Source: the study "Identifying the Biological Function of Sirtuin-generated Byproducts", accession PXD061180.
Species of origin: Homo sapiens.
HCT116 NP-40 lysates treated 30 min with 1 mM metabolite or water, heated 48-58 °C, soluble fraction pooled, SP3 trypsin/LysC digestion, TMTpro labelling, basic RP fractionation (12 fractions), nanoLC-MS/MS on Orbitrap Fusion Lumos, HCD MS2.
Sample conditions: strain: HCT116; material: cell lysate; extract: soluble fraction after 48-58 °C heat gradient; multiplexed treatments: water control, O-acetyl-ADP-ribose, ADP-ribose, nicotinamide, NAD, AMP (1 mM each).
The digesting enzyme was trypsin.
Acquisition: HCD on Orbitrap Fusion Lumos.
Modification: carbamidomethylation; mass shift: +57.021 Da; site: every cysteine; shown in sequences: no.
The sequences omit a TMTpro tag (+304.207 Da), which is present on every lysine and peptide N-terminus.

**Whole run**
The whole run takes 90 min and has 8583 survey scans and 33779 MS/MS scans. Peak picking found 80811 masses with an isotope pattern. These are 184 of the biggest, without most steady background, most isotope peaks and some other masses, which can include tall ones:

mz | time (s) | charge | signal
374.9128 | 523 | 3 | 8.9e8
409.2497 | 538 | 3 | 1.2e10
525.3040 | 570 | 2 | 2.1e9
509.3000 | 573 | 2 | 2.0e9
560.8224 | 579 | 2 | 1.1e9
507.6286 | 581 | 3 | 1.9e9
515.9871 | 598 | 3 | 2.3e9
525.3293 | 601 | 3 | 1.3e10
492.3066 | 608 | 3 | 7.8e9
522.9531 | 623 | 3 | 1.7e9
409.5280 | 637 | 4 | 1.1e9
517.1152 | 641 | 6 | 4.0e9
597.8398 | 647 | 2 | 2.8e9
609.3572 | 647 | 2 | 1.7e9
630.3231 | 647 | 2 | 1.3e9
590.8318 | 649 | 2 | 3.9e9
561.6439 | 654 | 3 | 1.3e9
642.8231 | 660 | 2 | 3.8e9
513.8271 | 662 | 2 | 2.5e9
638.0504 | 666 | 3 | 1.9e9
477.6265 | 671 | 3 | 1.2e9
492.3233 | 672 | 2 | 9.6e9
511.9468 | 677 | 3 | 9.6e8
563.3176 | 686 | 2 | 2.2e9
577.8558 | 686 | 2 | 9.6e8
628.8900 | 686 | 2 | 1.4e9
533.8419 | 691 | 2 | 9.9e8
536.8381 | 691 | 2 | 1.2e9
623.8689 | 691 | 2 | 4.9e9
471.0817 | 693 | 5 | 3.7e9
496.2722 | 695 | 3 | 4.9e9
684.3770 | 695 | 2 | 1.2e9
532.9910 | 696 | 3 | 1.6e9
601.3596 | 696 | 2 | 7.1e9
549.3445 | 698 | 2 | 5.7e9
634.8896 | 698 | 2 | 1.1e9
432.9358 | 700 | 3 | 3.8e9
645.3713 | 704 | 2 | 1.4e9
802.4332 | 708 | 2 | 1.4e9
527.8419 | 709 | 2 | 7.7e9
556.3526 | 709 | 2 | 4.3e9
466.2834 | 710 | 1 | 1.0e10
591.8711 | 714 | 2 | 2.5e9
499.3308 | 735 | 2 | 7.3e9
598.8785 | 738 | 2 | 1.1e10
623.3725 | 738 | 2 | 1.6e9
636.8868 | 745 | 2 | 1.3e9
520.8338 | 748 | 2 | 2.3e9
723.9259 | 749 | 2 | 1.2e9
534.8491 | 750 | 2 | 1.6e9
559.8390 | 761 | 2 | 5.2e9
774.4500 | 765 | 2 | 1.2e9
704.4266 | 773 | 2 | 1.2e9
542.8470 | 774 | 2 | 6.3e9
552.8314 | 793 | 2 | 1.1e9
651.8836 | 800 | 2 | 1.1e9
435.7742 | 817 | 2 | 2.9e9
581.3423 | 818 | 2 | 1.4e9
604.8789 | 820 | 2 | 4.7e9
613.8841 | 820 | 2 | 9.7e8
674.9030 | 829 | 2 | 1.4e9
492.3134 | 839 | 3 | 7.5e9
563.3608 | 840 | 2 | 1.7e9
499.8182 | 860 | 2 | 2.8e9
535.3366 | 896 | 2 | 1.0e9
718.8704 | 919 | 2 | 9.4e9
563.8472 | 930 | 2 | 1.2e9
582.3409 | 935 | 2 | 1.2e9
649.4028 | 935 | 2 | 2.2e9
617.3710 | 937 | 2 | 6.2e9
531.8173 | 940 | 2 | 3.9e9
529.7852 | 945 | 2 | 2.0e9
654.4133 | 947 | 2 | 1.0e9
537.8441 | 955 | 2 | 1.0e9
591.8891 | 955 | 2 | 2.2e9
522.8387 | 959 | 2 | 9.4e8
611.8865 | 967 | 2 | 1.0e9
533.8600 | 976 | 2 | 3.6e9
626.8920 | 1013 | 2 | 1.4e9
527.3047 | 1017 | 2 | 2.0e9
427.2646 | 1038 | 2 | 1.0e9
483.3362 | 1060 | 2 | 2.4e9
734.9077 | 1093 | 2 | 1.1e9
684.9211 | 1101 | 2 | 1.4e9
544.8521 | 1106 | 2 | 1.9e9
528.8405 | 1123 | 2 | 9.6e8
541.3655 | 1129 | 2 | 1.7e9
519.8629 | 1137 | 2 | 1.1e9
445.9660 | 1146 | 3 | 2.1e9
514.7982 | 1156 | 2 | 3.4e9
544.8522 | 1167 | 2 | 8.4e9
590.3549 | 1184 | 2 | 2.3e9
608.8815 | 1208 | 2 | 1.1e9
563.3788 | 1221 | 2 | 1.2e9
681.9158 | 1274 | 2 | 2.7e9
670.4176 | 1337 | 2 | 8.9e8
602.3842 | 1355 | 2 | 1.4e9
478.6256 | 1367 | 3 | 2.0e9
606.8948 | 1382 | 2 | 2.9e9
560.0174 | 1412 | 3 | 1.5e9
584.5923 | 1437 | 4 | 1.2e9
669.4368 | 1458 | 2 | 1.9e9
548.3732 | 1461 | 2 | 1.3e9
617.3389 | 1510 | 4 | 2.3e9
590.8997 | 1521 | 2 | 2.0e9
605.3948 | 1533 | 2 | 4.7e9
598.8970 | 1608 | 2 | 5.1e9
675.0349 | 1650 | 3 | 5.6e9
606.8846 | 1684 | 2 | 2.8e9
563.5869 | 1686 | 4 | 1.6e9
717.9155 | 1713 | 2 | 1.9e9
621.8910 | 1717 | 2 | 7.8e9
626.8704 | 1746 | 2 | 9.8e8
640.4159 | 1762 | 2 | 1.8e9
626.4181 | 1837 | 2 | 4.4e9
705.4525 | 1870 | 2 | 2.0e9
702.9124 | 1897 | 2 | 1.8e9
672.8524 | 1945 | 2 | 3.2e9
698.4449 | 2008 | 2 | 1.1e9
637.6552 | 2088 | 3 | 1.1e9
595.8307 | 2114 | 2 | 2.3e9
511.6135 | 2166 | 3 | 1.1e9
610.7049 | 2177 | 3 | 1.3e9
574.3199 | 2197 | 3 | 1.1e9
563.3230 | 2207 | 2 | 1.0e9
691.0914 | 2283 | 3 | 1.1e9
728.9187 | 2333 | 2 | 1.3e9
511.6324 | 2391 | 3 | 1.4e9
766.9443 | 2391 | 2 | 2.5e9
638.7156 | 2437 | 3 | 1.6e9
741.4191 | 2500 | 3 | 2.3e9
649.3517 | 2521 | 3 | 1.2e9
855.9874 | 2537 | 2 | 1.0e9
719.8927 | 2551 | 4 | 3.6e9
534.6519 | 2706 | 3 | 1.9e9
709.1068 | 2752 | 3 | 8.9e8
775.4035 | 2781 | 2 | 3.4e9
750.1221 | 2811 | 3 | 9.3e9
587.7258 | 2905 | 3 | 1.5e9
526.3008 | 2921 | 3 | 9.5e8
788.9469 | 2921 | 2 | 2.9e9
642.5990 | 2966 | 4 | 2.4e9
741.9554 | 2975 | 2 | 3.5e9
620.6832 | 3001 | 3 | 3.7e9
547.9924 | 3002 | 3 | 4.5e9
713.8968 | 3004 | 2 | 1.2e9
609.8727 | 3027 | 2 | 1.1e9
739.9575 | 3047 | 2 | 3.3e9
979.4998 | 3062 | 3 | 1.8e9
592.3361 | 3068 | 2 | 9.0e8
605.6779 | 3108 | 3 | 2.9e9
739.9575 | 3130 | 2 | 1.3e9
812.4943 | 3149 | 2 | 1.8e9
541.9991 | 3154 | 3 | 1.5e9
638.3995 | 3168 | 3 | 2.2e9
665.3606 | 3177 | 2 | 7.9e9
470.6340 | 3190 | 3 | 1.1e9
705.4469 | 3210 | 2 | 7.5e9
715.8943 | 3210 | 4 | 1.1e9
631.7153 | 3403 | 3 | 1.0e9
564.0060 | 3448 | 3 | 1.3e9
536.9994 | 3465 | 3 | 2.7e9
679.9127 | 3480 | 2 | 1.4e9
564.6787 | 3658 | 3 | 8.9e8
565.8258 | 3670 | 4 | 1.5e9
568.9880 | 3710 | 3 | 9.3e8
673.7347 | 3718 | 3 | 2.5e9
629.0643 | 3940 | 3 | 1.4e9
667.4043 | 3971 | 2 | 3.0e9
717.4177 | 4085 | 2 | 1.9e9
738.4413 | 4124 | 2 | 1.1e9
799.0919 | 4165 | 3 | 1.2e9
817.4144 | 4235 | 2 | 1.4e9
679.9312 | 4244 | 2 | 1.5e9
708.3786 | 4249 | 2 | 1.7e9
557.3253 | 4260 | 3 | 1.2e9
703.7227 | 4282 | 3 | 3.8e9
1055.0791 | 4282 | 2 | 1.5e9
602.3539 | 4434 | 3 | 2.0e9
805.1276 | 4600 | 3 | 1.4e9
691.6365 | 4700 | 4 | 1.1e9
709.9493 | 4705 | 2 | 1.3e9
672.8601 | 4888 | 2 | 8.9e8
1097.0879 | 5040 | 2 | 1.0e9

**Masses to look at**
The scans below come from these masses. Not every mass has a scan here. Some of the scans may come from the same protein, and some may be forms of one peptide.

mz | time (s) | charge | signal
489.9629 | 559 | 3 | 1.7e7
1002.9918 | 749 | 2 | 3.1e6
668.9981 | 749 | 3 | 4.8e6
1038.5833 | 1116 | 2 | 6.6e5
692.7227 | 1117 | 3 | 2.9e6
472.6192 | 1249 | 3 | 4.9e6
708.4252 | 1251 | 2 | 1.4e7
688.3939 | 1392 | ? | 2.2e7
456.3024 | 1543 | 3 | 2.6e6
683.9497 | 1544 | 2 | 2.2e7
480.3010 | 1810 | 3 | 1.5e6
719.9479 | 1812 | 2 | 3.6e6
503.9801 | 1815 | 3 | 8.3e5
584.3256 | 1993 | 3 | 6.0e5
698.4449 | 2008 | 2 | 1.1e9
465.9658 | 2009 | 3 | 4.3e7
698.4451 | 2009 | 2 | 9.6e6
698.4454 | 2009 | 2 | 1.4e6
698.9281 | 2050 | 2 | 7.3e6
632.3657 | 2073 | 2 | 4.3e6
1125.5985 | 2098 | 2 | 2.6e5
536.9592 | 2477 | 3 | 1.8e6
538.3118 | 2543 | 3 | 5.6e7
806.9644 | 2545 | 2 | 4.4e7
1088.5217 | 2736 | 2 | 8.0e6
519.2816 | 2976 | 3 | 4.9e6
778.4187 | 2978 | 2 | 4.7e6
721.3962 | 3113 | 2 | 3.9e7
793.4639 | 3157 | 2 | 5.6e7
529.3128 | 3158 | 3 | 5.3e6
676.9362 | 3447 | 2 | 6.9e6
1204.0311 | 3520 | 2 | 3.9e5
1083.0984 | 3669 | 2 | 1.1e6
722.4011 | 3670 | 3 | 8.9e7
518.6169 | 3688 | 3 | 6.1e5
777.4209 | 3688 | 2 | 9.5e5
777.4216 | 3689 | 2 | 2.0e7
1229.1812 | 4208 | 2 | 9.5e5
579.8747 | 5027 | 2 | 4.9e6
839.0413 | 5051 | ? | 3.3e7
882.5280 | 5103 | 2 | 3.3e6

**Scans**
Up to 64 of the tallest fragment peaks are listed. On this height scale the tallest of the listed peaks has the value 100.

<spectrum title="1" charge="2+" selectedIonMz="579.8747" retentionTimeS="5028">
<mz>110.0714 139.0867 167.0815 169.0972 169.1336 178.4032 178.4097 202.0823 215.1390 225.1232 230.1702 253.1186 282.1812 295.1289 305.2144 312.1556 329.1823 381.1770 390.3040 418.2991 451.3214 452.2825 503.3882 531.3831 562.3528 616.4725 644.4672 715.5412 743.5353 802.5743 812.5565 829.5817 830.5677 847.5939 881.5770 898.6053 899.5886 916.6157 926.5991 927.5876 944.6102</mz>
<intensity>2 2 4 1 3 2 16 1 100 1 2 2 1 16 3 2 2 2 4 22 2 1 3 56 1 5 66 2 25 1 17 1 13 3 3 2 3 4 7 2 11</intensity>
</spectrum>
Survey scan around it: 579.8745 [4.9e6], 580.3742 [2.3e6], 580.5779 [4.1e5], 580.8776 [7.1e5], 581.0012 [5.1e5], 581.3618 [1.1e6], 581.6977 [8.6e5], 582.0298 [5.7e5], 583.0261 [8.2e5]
Best match: LLIVSNPV
Confidence: highly likely, 90%
Next best: LIIVSNPV - less likely, 5%
I/L variants: identical fragment masses.
Peak annotations, assuming the first: 202.0823 int SN | 215.1390 y2 | 305.2144 whole tag | 312.1556 y3-NH3 | 329.1823 y3 | 390.3040 a1 | 418.2991 b1 | 503.3882 a2 | 531.3831 b2 | 616.4725 a3 | 644.4672 b3 | 715.5412 a4 | 743.5353 b4 | 802.5743 a5 | 812.5565 b5-H2O | 830.5677 b5 | 916.6157 a6 | 926.5991 b6-H2O | 927.5876 b6-NH3 | 944.6102 b6

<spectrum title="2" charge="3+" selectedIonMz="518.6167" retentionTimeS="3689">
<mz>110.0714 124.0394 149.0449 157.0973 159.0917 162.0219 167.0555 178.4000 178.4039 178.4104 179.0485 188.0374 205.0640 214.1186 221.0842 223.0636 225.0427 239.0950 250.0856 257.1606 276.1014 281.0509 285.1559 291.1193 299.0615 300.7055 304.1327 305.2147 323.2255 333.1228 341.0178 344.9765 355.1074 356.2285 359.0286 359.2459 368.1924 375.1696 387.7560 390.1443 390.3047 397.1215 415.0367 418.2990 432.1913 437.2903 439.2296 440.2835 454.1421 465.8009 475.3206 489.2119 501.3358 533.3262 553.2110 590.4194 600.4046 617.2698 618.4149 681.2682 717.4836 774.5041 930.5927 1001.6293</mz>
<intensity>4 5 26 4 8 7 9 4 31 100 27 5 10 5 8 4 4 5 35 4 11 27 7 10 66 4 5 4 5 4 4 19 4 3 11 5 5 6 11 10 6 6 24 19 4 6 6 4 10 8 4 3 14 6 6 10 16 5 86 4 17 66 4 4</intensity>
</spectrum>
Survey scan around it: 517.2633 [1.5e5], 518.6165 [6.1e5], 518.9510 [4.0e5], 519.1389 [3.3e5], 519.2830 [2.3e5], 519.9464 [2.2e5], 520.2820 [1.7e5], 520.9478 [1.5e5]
Best match: ITVVGVGAVGM[+15.9949]AC
Confidence: almost certain, 99%
Peak annotations: 179.0485 y1 | 214.1186 int GVG | 250.0856 y2 | 276.1014 int GM[+15.9949]A | 285.1559 int GVGA | 304.1327 int VGM[+15.9949] | 305.2147 whole tag | 333.1228 y3-CH4SO | 375.1696 int AVGM[+15.9949] | 390.1443 y4-CH4SO | 390.3047 a1 | 397.1215 y3 | 418.2990 b1 | 454.1421 y4 | 489.2119 y5-CH4SO | 501.3358 b2-H2O | 553.2110 y5 | 590.4194 a3 | 600.4046 b3-H2O | 617.2698 y7-CH4SO | 618.4149 b3 | 681.2682 y7 | 717.4836 b4 | 774.5041 b5 | 930.5927 b7 | 1001.6293 b8

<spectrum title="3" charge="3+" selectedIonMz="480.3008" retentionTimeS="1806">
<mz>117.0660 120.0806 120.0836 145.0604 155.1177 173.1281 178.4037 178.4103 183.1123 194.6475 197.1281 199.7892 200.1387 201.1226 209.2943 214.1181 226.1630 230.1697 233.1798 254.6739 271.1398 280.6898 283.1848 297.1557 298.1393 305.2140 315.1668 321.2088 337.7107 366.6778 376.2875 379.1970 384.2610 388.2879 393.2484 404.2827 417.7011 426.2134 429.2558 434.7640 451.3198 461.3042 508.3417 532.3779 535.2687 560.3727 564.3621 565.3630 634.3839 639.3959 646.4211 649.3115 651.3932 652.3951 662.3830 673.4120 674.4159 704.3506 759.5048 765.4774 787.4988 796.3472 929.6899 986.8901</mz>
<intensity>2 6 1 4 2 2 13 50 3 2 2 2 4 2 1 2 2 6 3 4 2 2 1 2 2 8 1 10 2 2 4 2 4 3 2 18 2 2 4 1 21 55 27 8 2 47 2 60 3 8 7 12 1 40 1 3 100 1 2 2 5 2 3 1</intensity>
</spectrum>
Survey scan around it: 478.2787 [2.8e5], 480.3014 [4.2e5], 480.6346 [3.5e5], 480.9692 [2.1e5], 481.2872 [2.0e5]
Best match: VGVNLSGGK
Confidence: almost certain, 99%
Peak annotations: 117.0660 int SG-CO | 145.0604 int SG | 173.1281 int LS-CO | 183.1123 int LS-H2O | 201.1226 int LS | 214.1181 int VN | 226.1630 y1^2 | 254.6739 y2^2 | 271.1398 int GVN | 283.1848 y3^2 | 297.1557 int NLS-H2O | 305.2140 whole tag | 315.1668 int NLS | 376.2875 a1 | 404.2827 b1 | 451.3198 y1 | 461.3042 b2 | 508.3417 y2 | 532.3779 a3 | 560.3727 b3 | 565.3630 y3 | 634.3839 y4-H2O | 646.4211 a4 | 652.3951 y4 | 674.4159 b4 | 759.5048 a5 | 765.4774 y5 | 787.4988 b5

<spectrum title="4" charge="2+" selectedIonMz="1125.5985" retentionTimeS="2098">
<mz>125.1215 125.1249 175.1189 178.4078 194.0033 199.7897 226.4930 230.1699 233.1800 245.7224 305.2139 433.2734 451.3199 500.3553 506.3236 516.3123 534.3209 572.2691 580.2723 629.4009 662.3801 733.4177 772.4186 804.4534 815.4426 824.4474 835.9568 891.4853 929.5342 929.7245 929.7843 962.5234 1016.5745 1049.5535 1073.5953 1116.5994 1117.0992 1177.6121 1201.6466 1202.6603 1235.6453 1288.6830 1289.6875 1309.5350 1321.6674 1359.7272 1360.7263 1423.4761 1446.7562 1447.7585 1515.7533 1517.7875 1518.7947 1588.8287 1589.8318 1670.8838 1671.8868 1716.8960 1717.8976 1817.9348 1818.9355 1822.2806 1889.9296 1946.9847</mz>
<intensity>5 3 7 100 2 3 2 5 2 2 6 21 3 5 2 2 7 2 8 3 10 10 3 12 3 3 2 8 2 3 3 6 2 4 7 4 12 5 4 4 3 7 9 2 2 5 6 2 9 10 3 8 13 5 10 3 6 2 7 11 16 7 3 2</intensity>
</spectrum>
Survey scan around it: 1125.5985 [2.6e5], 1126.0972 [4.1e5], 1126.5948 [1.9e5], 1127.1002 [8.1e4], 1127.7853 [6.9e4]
Best match: QTQAASASQGSASAAEVLLR
Confidence: highly likely, 90%
Peak annotations: 175.1189 y1 | 305.2139 whole tag | 433.2734 b1 | 500.3553 y4 | 506.3236 a2 | 516.3123 b2-H2O | 534.3209 b2 | 629.4009 y5 | 662.3801 b3 | 733.4177 b4 | 804.4534 b5 | 891.4853 b6 | 929.5342 y9 | 962.5234 b7 | 1016.5745 y10 | 1049.5535 b8 | 1073.5953 y11 | 1116.5994 precursor-H2O^2 | 1117.0992 precursor-NH3^2 | 1177.6121 b9 | 1201.6466 y12 | 1202.6603 y12 isotope | 1288.6830 y13 | 1289.6875 y13 isotope | 1321.6674 b11 | 1359.7272 y14 | 1360.7263 y14 isotope | 1446.7562 y15 | 1447.7585 y15 isotope | 1517.7875 y16 | 1518.7947 y16 isotope | 1588.8287 y17 | 1589.8318 y17 isotope | 1716.8960 y18 | 1817.9348 y19 | 1818.9355 y19 isotope

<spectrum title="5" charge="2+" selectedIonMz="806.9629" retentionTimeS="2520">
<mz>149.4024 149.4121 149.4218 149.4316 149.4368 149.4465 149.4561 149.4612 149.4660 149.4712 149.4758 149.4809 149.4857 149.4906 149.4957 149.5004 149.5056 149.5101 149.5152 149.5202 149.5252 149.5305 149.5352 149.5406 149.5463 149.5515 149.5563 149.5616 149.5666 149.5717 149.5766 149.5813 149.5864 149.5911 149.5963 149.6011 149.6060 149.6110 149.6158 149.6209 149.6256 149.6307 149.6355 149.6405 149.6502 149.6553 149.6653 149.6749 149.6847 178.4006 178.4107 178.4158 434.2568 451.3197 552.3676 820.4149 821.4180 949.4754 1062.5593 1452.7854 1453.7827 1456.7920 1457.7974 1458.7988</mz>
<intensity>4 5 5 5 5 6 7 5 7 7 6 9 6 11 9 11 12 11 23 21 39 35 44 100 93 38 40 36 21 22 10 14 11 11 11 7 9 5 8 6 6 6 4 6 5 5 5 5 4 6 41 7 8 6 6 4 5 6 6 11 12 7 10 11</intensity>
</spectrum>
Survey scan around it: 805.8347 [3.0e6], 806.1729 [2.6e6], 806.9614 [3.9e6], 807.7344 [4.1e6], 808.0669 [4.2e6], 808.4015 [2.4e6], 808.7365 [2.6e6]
Best match: EWAEQLTK
Confidence: highly likely, 90%
Peak annotations: 434.2568 b1 | 451.3197 y1 | 552.3676 y2 | 820.4149 b4

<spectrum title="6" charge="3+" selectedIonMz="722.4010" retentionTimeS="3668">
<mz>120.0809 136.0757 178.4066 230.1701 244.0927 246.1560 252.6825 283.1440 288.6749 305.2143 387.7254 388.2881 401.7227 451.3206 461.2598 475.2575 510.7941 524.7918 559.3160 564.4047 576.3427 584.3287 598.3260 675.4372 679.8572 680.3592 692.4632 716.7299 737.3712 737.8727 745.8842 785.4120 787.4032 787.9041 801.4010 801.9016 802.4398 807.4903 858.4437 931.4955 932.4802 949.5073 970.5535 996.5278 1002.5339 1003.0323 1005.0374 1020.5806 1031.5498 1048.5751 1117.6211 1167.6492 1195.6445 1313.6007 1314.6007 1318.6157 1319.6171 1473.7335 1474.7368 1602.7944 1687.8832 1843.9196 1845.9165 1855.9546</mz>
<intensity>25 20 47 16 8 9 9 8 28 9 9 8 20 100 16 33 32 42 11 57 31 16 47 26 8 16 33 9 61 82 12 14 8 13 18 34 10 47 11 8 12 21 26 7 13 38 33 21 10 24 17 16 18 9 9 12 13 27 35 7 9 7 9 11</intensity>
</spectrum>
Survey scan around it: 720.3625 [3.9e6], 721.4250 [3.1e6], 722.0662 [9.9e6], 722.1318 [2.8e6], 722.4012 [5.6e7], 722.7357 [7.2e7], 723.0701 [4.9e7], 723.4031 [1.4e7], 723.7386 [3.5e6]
Best match: RDPEFVFYDQLK
Confidence: almost certain, 99%
Peak annotations: 120.0809 imm F | 136.0757 imm Y | 244.0927 int DQ | 288.6749 b2^2 | 305.2143 whole tag | 401.7227 b4^2 | 451.3206 y1 | 475.2575 b5^2 | 524.7918 b6^2 | 559.3160 y6^2 | 564.4047 y2 | 576.3427 b2 | 598.3260 b7^2 | 675.4372 y3-NH3 | 679.8572 b8^2 | 692.4632 y3 | 716.7299 precursor-NH3^3 | 737.3712 b9^2 | 737.8727 b9^2 isotope | 785.4120 b4-NH3 | 801.4010 b10^2 | 801.9016 b10^2 isotope | 802.4398 b4 | 807.4903 y4 | 931.4955 b5-H2O | 932.4802 b5-NH3 | 949.5073 b5 | 970.5535 y5 | 1020.5806 a6 | 1031.5498 b6-NH3 | 1048.5751 b6 | 1117.6211 y6 | 1167.6492 a7 | 1195.6445 b7 | 1473.7335 b9 | 1474.7368 b9 isotope

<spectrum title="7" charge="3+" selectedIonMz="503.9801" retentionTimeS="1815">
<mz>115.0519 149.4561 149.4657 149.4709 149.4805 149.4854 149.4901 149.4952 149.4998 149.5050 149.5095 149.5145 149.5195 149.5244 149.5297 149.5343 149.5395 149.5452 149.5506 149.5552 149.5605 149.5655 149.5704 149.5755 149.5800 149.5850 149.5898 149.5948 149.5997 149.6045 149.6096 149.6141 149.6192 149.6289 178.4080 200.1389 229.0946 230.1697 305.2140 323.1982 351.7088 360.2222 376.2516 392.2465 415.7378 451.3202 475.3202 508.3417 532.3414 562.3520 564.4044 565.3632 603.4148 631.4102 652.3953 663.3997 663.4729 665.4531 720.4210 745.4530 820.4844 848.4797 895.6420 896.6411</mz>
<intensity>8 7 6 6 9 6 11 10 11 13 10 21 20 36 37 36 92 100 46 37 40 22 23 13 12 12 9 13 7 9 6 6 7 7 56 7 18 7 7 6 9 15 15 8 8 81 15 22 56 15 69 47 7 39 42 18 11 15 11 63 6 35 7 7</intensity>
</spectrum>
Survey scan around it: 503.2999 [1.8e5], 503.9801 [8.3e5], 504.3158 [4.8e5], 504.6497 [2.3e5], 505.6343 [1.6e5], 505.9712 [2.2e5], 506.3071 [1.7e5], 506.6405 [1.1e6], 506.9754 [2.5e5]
Compared with scan 3, the neutral mass is about 71.04 Da heavier. Recurring here: that scan's y1, y2, y3 and y4. Shifted by that mass: that scan's b1 to 475.3202 (b2 here), b2 to 532.3414 (b3 here), b3 to 631.4102 (b4 here), b4 to 745.4530 (b5 here).
Best match: AVGVNLSGGK
Confidence: almost certain, 99%
Peak annotations: 305.2140 whole tag | 376.2516 b1 | 451.3202 y1 | 475.3202 b2 | 508.3417 y2 | 532.3414 b3 | 565.3632 y3 | 603.4148 a4 | 631.4102 b4 | 652.3953 y4 | 745.4530 b5

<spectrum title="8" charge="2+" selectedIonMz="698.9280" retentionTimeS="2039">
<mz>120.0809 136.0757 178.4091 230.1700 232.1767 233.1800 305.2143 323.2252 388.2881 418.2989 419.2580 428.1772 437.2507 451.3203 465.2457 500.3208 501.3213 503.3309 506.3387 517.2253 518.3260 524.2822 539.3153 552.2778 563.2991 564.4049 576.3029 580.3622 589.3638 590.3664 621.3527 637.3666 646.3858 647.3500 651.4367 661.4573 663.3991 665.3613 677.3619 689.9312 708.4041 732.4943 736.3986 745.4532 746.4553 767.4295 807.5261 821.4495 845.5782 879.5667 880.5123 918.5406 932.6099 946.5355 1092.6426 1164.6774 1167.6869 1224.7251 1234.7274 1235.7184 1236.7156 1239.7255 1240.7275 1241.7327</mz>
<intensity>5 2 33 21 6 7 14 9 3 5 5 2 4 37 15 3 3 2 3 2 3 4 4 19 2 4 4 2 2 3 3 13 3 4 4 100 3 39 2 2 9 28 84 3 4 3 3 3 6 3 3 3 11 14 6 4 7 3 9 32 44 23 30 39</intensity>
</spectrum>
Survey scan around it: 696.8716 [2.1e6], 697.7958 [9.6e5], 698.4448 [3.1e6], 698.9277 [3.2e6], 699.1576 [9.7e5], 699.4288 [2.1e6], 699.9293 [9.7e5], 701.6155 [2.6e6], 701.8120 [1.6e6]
Best match: CSLAPLK
Confidence: almost certain, 99%
Peak annotations: 305.2143 whole tag | 437.2507 a1 | 451.3203 y1 | 465.2457 b1 | 524.2822 a2 | 552.2778 b2 | 564.4049 y2 | 637.3666 a3 | 647.3500 b3-H2O | 661.4573 y3 | 665.3613 b3 | 708.4041 a4 | 732.4943 y4 | 736.3986 b4 | 845.5782 y5 | 918.5406 a6 | 932.6099 y6 | 946.5355 b6

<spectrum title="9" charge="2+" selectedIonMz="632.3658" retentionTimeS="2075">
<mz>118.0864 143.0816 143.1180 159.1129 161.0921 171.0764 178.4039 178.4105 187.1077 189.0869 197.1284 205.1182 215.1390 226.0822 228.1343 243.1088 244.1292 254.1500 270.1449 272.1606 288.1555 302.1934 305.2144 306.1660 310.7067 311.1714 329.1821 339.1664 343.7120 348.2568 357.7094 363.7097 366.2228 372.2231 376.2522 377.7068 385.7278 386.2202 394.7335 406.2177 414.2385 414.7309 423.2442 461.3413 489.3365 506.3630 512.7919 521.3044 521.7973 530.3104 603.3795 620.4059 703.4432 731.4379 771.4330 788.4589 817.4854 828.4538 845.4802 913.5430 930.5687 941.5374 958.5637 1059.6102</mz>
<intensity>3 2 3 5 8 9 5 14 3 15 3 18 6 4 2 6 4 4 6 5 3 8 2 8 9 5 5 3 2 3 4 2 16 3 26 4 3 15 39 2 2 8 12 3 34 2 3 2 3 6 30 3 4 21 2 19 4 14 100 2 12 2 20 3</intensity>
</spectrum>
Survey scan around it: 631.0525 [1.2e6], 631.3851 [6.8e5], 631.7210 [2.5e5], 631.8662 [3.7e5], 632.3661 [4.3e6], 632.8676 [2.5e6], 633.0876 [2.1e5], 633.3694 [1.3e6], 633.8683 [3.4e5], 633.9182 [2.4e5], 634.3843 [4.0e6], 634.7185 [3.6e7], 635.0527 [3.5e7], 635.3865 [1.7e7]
Best match: AINQGGLTSV
Confidence: almost certain, 99%
Peak annotations: 118.0864 y1 | 161.0921 int TS-CO | 171.0764 int TS-H2O | 187.1077 y2-H2O | 189.0869 int TS | 197.1284 int LT-H2O | 205.1182 y2 | 215.1390 int LT | 228.1343 int IN | 243.1088 int NQ | 254.1500 int GLT-H2O | 272.1606 int GLT | 288.1555 y3-H2O | 305.2144 whole tag | 306.1660 y3 | 329.1821 int GGLT | 348.2568 a1 | 376.2522 b1 | 461.3413 a2 | 489.3365 b2 | 603.3795 b3 | 703.4432 a4 | 731.4379 b4 | 771.4330 b5-NH3 | 788.4589 b5 | 817.4854 a6 | 828.4538 b6-NH3 | 845.4802 b6 | 930.5687 a7 | 941.5374 b7-NH3 | 958.5637 b7 | 1059.6102 b8

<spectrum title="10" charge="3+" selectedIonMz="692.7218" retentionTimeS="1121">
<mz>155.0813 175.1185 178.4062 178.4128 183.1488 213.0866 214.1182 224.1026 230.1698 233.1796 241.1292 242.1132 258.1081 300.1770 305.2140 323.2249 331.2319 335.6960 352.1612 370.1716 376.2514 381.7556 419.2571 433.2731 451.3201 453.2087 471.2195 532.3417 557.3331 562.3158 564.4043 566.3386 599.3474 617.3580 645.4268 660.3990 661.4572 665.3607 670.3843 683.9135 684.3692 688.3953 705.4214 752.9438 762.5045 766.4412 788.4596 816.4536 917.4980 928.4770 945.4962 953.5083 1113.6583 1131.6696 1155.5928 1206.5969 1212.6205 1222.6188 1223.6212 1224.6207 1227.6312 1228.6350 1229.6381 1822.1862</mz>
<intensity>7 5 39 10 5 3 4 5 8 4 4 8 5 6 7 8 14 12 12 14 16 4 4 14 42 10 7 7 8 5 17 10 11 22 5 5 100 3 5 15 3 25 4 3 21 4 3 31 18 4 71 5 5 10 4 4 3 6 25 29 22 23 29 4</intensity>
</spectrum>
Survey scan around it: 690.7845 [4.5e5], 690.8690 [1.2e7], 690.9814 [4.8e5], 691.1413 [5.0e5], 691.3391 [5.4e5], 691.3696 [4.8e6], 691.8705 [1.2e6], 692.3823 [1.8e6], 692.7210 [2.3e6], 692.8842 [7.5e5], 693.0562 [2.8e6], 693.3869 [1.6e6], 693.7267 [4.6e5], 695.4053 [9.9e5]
Best match: AGPSAQEPGSQTPLK
Confidence: almost certain, 99%
Peak annotations: 155.0813 int GP | 224.1026 int GPS-H2O | 242.1132 int GPS | 258.1081 int QE | 305.2140 whole tag | 331.2319 y3^2 | 370.1716 int PGSQ | 376.2514 b1 | 381.7556 y4^2 | 433.2731 b2 | 451.3201 y1 | 471.2195 int PGSQT | 557.3331 y8-H2O^2 | 564.4043 y2 | 566.3386 y8^2 | 599.3474 b4-H2O | 617.3580 b4 | 660.3990 a5 | 661.4572 y3 | 670.3843 b5-H2O | 688.3953 b5 | 762.5045 y4 | 788.4596 a6 | 816.4536 b6 | 917.4980 a7 | 928.4770 b7-NH3 | 945.4962 b7 | 1113.6583 y8-H2O | 1131.6696 y8

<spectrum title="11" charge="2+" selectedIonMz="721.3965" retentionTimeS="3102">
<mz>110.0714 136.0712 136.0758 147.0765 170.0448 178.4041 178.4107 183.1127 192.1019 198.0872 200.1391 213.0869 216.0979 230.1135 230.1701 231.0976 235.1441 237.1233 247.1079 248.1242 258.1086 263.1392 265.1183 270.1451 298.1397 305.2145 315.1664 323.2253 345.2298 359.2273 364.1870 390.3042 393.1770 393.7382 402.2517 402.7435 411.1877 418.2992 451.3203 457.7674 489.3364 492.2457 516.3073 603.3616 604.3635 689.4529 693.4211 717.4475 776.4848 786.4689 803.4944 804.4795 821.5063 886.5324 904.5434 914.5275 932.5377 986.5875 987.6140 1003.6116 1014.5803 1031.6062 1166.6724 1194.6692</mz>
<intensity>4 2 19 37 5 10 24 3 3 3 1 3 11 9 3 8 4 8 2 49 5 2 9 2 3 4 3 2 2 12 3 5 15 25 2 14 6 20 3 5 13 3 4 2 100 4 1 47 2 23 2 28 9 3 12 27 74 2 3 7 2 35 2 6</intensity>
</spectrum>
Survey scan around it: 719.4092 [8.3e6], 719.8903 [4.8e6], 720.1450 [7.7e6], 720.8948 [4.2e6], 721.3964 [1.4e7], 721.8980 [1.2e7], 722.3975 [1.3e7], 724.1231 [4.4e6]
Best match: IADISQVYTQ
Confidence: almost certain, 99%
Peak annotations: 136.0758 imm Y | 147.0765 y1 | 198.0872 int SQ-H2O | 216.0979 int SQ | 230.1135 y2-H2O | 231.0976 y2-NH3 | 235.1441 int VY-CO | 237.1233 int YT-CO | 247.1079 int YT-H2O | 248.1242 y2 | 263.1392 int VY | 265.1183 int YT | 305.2145 whole tag | 315.1664 int SQV | 364.1870 int VYT | 390.3042 a1 | 393.1770 y3-H2O | 411.1877 y3 | 418.2992 b1 | 489.3364 b2 | 492.2457 y4-H2O | 604.3635 b3 | 689.4529 a4 | 717.4475 b4 | 776.4848 a5 | 786.4689 b5-H2O | 804.4795 b5 | 904.5434 a6 | 914.5275 b6-H2O | 932.5377 b6 | 1003.6116 a7 | 1014.5803 b7-NH3 | 1031.6062 b7 | 1166.6724 a8 | 1194.6692 b8

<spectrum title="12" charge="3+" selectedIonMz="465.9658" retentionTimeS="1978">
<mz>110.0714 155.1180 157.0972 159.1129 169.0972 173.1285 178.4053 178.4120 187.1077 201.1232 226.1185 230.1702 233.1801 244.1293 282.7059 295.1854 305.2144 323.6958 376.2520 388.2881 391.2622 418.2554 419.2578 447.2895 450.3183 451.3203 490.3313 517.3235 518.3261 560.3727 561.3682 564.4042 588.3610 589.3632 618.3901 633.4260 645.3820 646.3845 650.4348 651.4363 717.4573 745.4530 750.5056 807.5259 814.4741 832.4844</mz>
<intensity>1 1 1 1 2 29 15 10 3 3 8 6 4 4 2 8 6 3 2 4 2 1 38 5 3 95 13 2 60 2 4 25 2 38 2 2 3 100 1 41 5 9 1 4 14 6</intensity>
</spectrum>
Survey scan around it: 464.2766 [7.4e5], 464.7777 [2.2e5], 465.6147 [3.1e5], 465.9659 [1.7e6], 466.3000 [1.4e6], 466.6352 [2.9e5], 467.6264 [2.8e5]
Best match: NVAGVSLK
Confidence: almost certain, 99%
Peak annotations: 157.0972 int GV | 159.1129 int VS-CO | 169.0972 int VS-H2O | 173.1285 int SL-CO | 187.1077 int VS | 201.1232 int SL | 226.1185 int GVS-H2O | 244.1293 int GVS | 282.7059 y2^2 | 305.2144 whole tag | 391.2622 a1 | 419.2578 b1 | 451.3203 y1 | 490.3313 a2 | 518.3261 b2 | 561.3682 a3 | 564.4042 y2 | 589.3632 b3 | 618.3901 a4 | 633.4260 y3-H2O | 646.3845 b4 | 651.4363 y3 | 717.4573 a5 | 745.4530 b5 | 750.5056 y4 | 807.5259 y5 | 814.4741 b6-H2O | 832.4844 b6

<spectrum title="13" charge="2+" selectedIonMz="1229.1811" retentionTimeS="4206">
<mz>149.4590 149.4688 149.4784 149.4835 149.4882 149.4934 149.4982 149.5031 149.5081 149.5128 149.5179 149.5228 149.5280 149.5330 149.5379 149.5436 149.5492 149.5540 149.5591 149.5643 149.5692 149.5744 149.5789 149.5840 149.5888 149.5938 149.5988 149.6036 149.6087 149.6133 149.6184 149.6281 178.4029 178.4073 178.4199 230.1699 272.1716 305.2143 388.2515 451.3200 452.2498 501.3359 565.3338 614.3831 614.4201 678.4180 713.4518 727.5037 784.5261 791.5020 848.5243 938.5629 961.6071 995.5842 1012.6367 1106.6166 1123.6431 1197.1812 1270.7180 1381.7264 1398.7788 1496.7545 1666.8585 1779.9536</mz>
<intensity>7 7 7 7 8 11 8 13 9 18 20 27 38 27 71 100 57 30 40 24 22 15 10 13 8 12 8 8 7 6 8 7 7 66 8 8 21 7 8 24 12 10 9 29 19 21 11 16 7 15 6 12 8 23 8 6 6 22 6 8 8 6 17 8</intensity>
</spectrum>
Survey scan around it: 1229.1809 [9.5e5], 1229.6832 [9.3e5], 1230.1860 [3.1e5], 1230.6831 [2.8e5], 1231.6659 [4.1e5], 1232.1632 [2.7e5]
Best match: M[+15.9949]ILIGIDEEQGPQVYK
Confidence: almost certain, 99%
Peak annotations: 305.2143 whole tag | 451.3200 y1 | 452.2498 b1 | 501.3359 b2-CH4SO | 565.3338 b2 | 614.3831 y2 | 614.4201 b3-CH4SO | 678.4180 b3 | 713.4518 y3 | 727.5037 b4-CH4SO | 784.5261 b5-CH4SO | 791.5020 b4 | 848.5243 b5 | 938.5629 y5 | 961.6071 b6 | 995.5842 y6 | 1012.6367 b7-CH4SO | 1106.6166 y7-NH3 | 1123.6431 y7 | 1197.1812 precursor-CH4SO^2 | 1270.7180 b9-CH4SO | 1381.7264 y9 | 1398.7788 b10-CH4SO | 1496.7545 y10 | 1666.8585 y12 | 1779.9536 y13

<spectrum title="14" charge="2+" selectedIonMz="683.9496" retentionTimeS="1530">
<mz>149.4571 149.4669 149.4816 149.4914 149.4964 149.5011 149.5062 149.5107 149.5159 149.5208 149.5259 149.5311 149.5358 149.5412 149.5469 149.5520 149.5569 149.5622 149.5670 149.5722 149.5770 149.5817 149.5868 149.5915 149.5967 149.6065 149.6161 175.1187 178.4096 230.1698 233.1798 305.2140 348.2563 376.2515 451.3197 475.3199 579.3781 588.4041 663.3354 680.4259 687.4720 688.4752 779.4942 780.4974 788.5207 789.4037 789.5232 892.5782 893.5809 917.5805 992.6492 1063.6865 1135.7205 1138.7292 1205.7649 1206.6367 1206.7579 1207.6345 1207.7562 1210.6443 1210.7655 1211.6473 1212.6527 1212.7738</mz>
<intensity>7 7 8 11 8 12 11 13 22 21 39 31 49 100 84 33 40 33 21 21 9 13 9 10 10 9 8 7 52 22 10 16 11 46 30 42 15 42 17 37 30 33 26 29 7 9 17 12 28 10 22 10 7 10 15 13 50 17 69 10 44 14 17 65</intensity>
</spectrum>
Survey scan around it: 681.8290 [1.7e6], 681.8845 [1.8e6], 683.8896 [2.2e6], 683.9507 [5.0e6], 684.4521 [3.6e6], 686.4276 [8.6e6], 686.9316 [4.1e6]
Best match: AVIVTQK
Confidence: almost certain, 99%
Peak annotations: 305.2140 whole tag | 348.2563 a1 | 376.2515 b1 | 451.3197 y1 | 475.3199 b2 | 579.3781 y2 | 588.4041 b3 | 680.4259 y3 | 687.4720 b4 | 779.4942 y4 | 788.5207 b5 | 892.5782 y5

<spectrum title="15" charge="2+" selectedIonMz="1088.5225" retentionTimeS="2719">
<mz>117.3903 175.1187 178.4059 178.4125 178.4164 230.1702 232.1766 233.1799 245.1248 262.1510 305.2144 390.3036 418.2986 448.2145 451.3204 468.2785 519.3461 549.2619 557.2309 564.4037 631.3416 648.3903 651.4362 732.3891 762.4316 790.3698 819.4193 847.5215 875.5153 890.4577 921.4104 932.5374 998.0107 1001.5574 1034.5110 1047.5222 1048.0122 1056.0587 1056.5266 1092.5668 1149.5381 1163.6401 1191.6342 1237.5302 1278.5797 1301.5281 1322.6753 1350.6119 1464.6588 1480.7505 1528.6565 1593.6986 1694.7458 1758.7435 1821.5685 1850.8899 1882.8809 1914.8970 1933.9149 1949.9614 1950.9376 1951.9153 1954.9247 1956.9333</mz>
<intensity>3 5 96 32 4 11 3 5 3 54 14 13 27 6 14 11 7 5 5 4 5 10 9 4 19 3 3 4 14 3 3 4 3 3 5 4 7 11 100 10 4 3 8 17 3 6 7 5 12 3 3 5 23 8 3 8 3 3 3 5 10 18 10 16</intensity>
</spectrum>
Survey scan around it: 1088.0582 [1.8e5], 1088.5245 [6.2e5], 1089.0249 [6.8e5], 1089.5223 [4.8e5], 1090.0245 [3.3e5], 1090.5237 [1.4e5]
Best match: ITENIGCVMTGM[+15.9949]TADSR
Confidence: highly likely, 95%
Peak annotations: 175.1187 y1 | 245.1248 y2-NH3 | 262.1510 y2 | 305.2144 whole tag | 390.3036 a1 | 418.2986 b1 | 448.2145 y4 | 519.3461 b2 | 549.2619 y5 | 648.3903 b3 | 762.4316 b4 | 790.3698 y8-CH4SO | 847.5215 a5 | 875.5153 b5 | 921.4104 y9-CH4SO | 932.5374 b6 | 1056.5266 precursor-CH4SO^2 | 1092.5668 b7 | 1163.6401 a8 | 1191.6342 b8 | 1237.5302 y12-CH4SO | 1301.5281 y12 | 1322.6753 b9 | 1350.6119 y13-CH4SO | 1464.6588 y14-CH4SO | 1480.7505 b11 | 1528.6565 y14 | 1593.6986 y15-CH4SO | 1694.7458 y16-CH4SO | 1758.7435 y16 | 1850.8899 b15-CH4SO | 1914.8970 b15

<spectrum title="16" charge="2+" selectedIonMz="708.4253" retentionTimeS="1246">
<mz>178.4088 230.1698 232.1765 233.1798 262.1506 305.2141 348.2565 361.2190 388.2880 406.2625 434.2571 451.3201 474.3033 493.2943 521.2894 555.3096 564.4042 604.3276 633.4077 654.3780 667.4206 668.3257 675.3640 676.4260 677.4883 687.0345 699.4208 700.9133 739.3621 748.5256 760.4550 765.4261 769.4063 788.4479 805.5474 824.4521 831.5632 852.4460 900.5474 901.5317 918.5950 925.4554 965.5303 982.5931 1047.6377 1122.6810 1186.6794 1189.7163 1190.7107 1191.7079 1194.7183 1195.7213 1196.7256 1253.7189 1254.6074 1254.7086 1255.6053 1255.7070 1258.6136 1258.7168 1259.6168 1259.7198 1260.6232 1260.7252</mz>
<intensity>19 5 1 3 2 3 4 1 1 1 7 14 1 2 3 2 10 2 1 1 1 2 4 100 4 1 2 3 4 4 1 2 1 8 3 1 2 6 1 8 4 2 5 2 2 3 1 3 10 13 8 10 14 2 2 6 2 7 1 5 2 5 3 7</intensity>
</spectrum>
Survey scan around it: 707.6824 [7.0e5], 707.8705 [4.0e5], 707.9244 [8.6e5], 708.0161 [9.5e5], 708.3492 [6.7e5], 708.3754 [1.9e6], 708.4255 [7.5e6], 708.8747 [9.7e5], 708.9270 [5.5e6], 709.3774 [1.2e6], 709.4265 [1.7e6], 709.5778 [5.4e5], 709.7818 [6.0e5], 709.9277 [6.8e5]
Best match: ESM[+15.9949]AIIK
Confidence: almost certain, 99%
Peak annotations: 305.2141 whole tag | 406.2625 a1 | 434.2571 b1 | 451.3201 y1 | 493.2943 a2 | 521.2894 b2 | 564.4042 y2 | 604.3276 b3-CH4SO | 668.3257 b3 | 675.3640 b4-CH4SO | 676.4260 precursor-CH4SO^2 | 677.4883 y3 | 699.4208 precursor-H2O^2 | 739.3621 b4 | 748.5256 y4 | 788.4479 b5-CH4SO | 824.4521 a5 | 831.5632 y5-CH4SO | 852.4460 b5 | 901.5317 b6-CH4SO | 918.5950 y6-CH4SO | 965.5303 b6 | 982.5931 y6

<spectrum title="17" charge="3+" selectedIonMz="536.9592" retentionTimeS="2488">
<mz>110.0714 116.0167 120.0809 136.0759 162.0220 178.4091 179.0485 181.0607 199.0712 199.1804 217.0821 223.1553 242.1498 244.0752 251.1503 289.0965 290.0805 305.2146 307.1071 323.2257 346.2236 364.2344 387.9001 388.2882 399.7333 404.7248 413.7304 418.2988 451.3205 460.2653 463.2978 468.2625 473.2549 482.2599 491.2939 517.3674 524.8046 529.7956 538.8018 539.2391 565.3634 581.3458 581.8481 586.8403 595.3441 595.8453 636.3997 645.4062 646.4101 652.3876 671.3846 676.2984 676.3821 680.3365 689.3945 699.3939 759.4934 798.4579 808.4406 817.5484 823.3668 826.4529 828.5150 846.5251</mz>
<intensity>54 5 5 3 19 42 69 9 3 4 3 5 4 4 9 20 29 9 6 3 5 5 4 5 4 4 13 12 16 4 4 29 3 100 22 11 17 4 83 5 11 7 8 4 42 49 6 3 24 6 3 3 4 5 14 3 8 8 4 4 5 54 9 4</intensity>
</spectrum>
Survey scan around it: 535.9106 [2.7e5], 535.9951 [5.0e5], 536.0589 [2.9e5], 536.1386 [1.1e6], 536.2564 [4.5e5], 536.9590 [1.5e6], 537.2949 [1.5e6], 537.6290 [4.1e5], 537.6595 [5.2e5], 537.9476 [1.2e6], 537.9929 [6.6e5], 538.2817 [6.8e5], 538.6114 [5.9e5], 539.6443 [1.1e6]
Best match: WPTHHLLIQC
Confidence: almost certain, 99%
Peak annotations: 110.0714 imm H | 179.0485 y1 | 223.1553 int HL-CO | 242.1498 int IQ | 251.1503 int HL | 289.0965 y2-H2O | 290.0805 y2-NH3 | 305.2146 whole tag | 307.1071 y2 | 364.2344 int HLL | 404.7248 b4-H2O^2 | 413.7304 b4^2 | 463.2978 a1 | 473.2549 b5-H2O^2 | 482.2599 b5^2 | 491.2939 b1 | 529.7956 b6-H2O^2 | 538.8018 b6^2 | 595.3441 b7^2 | 595.8453 b7^2 isotope | 671.3846 b3-H2O | 689.3945 b3 | 699.3939 int PTHHLL | 798.4579 a4 | 808.4406 b4-H2O | 826.4529 b4

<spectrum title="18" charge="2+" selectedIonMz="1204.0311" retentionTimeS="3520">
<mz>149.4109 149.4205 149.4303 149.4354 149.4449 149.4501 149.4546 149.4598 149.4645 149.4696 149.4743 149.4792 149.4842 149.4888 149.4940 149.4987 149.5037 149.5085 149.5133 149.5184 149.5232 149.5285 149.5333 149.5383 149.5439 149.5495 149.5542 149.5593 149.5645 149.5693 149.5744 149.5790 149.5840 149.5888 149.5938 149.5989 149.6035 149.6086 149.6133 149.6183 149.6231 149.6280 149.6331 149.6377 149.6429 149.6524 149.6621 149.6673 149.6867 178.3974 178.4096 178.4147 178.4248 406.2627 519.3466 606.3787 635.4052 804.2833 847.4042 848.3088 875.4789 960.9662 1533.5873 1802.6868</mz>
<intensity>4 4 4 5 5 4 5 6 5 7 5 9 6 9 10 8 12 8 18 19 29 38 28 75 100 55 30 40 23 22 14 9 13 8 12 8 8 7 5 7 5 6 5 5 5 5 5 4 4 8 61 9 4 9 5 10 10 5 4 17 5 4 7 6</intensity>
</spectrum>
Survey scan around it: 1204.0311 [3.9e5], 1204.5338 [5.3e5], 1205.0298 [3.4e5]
Best match: unknown

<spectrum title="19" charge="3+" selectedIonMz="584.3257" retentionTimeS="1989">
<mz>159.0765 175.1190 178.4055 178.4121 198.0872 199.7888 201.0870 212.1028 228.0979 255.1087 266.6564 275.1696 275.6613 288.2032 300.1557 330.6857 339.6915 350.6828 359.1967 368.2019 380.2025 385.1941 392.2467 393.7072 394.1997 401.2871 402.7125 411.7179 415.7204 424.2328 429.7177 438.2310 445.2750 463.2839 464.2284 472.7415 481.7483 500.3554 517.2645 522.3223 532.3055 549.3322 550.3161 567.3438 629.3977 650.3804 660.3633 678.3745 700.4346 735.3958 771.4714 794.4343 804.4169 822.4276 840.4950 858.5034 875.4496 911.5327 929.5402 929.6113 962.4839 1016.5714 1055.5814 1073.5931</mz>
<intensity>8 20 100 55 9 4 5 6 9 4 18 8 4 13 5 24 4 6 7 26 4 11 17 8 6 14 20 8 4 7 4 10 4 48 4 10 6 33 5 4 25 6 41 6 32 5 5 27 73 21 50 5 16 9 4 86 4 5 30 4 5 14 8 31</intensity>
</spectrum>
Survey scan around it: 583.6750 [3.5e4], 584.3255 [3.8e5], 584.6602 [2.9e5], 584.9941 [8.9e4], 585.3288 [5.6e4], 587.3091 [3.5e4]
Relative to scan 4, the neutral mass is about 499.23 Da lighter. Shared peaks include scan 4's y1, y4, y5, y9, y10 and y11. Moved by the same mass: scan 4's b8 to 550.3161 (b3 here), b9 to 678.3745 (b4 here), b11 to 822.4276 (b6 here).
Best match: SASQGSASAAEVLLR
Confidence: almost certain, 99%
Peak annotations: 159.0765 int AS | 175.1190 y1 | 201.0870 int AE | 288.2032 y2 | 300.1557 int AEV | 392.2467 b1 | 401.2871 y3 | 445.2750 b2-H2O | 463.2839 b2 | 500.3554 y4 | 522.3223 a3 | 532.3055 b3-H2O | 550.3161 b3 | 629.3977 y5 | 650.3804 a4 | 660.3633 b4-H2O | 678.3745 b4 | 700.4346 y6 | 735.3958 b5 | 771.4714 y7 | 794.4343 a6 | 804.4169 b6-H2O | 822.4276 b6 | 840.4950 y8-H2O | 858.5034 y8 | 875.4496 b7-H2O | 911.5327 y9-H2O | 929.5402 y9 | 962.4839 b8-H2O | 1016.5714 y10 | 1055.5814 y11-H2O | 1073.5931 y11

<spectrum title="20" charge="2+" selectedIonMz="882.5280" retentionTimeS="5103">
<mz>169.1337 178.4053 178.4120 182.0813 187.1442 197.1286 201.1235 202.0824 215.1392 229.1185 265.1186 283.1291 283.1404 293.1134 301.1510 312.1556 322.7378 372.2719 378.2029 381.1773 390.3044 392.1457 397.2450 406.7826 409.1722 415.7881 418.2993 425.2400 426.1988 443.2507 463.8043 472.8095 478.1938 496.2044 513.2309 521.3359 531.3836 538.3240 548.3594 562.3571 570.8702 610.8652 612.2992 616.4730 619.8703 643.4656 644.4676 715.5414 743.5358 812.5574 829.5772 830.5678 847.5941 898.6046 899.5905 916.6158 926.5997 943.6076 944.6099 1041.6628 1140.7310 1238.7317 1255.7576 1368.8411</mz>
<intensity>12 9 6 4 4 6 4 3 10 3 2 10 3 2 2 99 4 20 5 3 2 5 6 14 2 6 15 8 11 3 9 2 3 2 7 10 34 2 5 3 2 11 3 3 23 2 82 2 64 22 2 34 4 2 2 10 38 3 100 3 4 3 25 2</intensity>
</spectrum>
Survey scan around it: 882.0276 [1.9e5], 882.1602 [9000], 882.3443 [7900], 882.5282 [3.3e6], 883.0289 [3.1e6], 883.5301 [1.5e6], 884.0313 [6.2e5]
Relative to scan 1, the neutral mass is about 605.31 Da heavier. Recurring here: scan 1's b1, b2, b3, b4, b5 and b6.
Best match: LLIVSNPVDILTY
Confidence: highly likely, 90%
Next best: LIIVSNPVDILTY - less likely, 5%
I/L variants: identical fragment masses.
Peak annotations, assuming the first: 169.1337 int PV-CO | 182.0813 y1 | 187.1442 int LT-CO | 197.1286 int PV | 201.1235 int DI-CO | 202.0824 int SN | 215.1392 int LT | 229.1185 int DI | 265.1186 y2-H2O | 283.1291 y2 | 283.1404 int VSN-H2O | 301.1510 int VSN | 312.1556 int PVD | 378.2029 y3-H2O | 390.3044 a1 | 418.2993 b1 | 425.2400 int PVDI | 426.1988 int NPVD | 443.2507 int DILT | 531.3836 b2 | 538.3240 int PVDIL | 616.4730 a3 | 644.4676 b3 | 715.5414 a4 | 743.5358 b4 | 812.5574 b5-H2O | 830.5678 b5 | 916.6158 a6 | 926.5997 b6-H2O | 944.6099 b6 | 1041.6628 b7 | 1140.7310 b8 | 1238.7317 b9-NH3 | 1255.7576 b9 | 1368.8411 b10

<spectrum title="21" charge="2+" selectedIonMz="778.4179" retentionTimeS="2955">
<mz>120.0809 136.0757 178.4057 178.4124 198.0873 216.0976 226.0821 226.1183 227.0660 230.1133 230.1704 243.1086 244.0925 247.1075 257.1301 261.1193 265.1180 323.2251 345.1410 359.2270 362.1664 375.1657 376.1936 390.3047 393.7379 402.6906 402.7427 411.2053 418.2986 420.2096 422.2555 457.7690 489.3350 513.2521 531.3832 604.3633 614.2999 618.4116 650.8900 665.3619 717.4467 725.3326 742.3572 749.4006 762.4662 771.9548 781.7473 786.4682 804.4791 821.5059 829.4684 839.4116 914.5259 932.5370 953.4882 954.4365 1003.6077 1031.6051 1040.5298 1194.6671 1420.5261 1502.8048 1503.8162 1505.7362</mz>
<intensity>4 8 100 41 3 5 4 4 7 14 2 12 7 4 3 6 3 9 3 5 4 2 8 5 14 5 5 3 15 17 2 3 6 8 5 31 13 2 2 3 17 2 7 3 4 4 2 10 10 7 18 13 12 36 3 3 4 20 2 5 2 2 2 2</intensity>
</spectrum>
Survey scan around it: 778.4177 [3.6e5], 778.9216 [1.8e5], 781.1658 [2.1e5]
Against scan 11, the neutral mass is about 114.04 Da heavier. Recurring here: that scan's b1, b2, b3, b4, b5, b6, b7 and b8. Shifted by that mass: that scan's y1 to 261.1193 (y2 here), y2 to 362.1664 (y3 here).
Best match: IADISQVYTQN
Confidence: almost certain, 99%
Peak annotations: 136.0757 imm Y | 243.1086 y2-H2O | 244.0925 y2-NH3 | 261.1193 y2 | 345.1410 y3-NH3 | 362.1664 y3 | 390.3047 a1 | 418.2986 b1 | 489.3350 b2 | 604.3633 b3 | 717.4467 b4 | 786.4682 b5-H2O | 804.4791 b5 | 914.5259 b6-H2O | 932.5370 b6 | 1003.6077 a7 | 1031.6051 b7 | 1194.6671 b8

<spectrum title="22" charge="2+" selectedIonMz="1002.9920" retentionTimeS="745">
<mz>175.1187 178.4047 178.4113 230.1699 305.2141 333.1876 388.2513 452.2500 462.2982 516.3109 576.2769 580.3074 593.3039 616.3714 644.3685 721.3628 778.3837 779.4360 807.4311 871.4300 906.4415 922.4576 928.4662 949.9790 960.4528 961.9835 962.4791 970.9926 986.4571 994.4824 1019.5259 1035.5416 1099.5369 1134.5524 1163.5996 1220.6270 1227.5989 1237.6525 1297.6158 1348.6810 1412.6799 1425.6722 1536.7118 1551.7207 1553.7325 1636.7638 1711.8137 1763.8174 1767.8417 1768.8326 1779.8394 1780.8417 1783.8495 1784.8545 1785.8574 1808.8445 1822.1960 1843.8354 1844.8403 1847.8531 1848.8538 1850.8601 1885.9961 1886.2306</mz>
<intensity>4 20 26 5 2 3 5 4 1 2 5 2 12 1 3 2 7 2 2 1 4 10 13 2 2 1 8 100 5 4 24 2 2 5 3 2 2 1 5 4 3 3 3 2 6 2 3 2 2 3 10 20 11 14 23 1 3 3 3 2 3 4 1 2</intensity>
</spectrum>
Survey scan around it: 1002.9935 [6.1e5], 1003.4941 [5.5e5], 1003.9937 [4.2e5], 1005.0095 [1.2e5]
Best match: M[+15.9949]QQYDLQGQPYGTR
Confidence: almost certain, 99%
Peak annotations: 175.1187 y1 | 305.2141 whole tag | 333.1876 y3 | 452.2500 b1 | 516.3109 b2-CH4SO | 576.2769 y5-NH3 | 580.3074 b2 | 593.3039 y5 | 644.3685 b3-CH4SO | 721.3628 y6 | 778.3837 y7 | 807.4311 b4-CH4SO | 871.4300 b4 | 906.4415 y8 | 922.4576 b5-CH4SO | 970.9926 precursor-CH4SO^2 | 986.4571 b5 | 994.4824 precursor-NH3^2 | 1019.5259 y9 | 1035.5416 b6-CH4SO | 1099.5369 b6 | 1134.5524 y10 | 1163.5996 b7-CH4SO | 1220.6270 b8-CH4SO | 1227.5989 b7 | 1297.6158 y11 | 1348.6810 b9-CH4SO | 1412.6799 b9 | 1425.6722 y12 | 1536.7118 y13-NH3 | 1553.7325 y13 | 1711.8137 b12-H2O

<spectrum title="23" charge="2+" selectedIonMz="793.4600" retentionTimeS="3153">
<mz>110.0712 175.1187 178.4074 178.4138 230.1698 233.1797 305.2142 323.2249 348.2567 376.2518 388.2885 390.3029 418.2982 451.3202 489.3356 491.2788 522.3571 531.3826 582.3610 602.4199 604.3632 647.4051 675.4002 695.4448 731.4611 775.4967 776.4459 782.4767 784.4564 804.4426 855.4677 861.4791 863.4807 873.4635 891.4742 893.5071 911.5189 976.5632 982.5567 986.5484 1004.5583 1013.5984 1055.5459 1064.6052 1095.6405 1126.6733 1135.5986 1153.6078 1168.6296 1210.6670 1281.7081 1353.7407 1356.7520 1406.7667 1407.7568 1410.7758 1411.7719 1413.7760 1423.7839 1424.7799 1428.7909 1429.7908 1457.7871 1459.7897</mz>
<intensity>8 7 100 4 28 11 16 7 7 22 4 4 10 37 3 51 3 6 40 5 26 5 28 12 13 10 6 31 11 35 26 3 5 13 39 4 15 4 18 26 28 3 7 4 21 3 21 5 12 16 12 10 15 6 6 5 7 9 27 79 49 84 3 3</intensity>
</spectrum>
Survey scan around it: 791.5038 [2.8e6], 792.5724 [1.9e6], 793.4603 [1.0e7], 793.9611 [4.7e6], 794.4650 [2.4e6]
Best match: ADLAESIMK
Confidence: almost certain, 99%
Peak annotations: 305.2142 whole tag | 348.2567 a1 | 376.2518 b1 | 451.3202 y1 | 491.2788 b2 | 582.3610 y2 | 604.3632 b3 | 647.4051 a4 | 675.4002 b4 | 695.4448 y3 | 776.4459 a5 | 782.4767 y4 | 784.4564 precursor-H2O^2 | 804.4426 b5 | 863.4807 a6 | 873.4635 b6-H2O | 891.4742 b6 | 893.5071 y5-H2O | 911.5189 y5 | 976.5632 a7 | 982.5567 y6 | 986.5484 b7-H2O | 1004.5583 b7 | 1095.6405 y7 | 1135.5986 b8 | 1210.6670 y8

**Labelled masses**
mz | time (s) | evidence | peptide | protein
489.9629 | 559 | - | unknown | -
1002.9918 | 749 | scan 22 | M[+15.9949]QQYDLQGQPYGTR | NCLN
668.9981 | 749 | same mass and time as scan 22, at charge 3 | M[+15.9949]QQYDLQGQPYGTR | NCLN
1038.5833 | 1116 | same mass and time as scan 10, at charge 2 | AGPSAQEPGSQTPLK | SPAG9
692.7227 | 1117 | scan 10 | AGPSAQEPGSQTPLK | SPAG9
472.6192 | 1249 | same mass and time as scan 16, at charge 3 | ESM[+15.9949]AIIK | RRAGC
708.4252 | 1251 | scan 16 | ESM[+15.9949]AIIK | RRAGC
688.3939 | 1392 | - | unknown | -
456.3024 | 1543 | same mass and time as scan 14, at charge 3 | AVIVTQK | PSMA6
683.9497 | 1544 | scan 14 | AVIVTQK | PSMA6
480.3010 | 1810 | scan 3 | VGVNLSGGK | SPAG9
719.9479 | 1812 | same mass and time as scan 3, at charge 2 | VGVNLSGGK | SPAG9
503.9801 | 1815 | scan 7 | AVGVNLSGGK | SPAG9
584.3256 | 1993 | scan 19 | SASQGSASAAEVLLR | NCLN
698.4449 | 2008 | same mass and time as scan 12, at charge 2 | NVAGVSLK | LDHA
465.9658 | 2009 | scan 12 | NVAGVSLK | LDHA
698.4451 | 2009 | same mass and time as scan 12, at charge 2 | NVAGVSLK | LDHA
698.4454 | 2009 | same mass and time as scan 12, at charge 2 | NVAGVSLK | LDHA
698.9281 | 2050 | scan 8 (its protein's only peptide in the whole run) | CSLAPLK | METTL16 (rests on one peptide)
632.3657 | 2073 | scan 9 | AINQGGLTSV | PSMA6
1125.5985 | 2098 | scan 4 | QTQAASASQGSASAAEVLLR | NCLN
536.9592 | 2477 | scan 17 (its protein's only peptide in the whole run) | WPTHHLLIQC | FECH (rests on one peptide)
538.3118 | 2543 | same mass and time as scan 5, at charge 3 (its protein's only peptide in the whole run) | EWAEQLTK | SUGP1 (rests on one peptide)
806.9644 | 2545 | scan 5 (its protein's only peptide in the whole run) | EWAEQLTK | SUGP1 (rests on one peptide)
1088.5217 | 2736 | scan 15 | ITENIGCVMTGM[+15.9949]TADSR | PSMA6
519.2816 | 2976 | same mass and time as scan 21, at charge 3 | IADISQVYTQN | PSMA6
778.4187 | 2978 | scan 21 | IADISQVYTQN | PSMA6
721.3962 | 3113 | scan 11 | IADISQVYTQ | PSMA6
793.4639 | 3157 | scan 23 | ADLAESIMK | LDHA
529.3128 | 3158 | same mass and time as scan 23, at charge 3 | ADLAESIMK | LDHA
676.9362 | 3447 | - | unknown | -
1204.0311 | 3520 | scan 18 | unknown | -
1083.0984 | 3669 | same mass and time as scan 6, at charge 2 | RDPEFVFYDQLK | NCLN
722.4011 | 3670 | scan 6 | RDPEFVFYDQLK | NCLN
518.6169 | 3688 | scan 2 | ITVVGVGAVGM[+15.9949]AC | LDHA
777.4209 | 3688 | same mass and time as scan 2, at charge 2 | ITVVGVGAVGM[+15.9949]AC | LDHA
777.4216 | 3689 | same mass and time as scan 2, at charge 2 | ITVVGVGAVGM[+15.9949]AC | LDHA
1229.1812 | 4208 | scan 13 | M[+15.9949]ILIGIDEEQGPQVYK | PSMA6
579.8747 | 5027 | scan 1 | LLIVSNPV | LDHA (or a close relative)
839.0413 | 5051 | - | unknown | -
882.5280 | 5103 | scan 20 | LLIVSNPVDILTY | LDHA (or a close relative)

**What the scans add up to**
- Scans 1, 2, 12, 20 and 23: 5 peptides of L-lactate dehydrogenase A chain (LDHA, P00338). These scans cover residues 23-35, 133-145, 205-212 and 257-265 of its 332 residues. 2 of the peptides could also come from a close relative.
- Scans 3, 7 and 10: 3 peptides of C-Jun-amino-terminal kinase-interacting protein 4 (SPAG9, O60271). These scans cover residues 690-699 and 1253-1267 of its 1321 residues.
- Scans 4, 6, 19 and 22: 4 peptides of BOS complex subunit NCLN (NCLN, Q969V3). These scans cover residues 51-64, 158-177 and 500-511 of its 563 residues.
- Scans 9, 11, 13, 14, 15 and 21: 6 peptides of Proteasome subunit alpha type-6 (PSMA6, P60900). These scans cover residues 31-40, 48-54, 72-88, 118-128 and 138-153 of its 246 residues.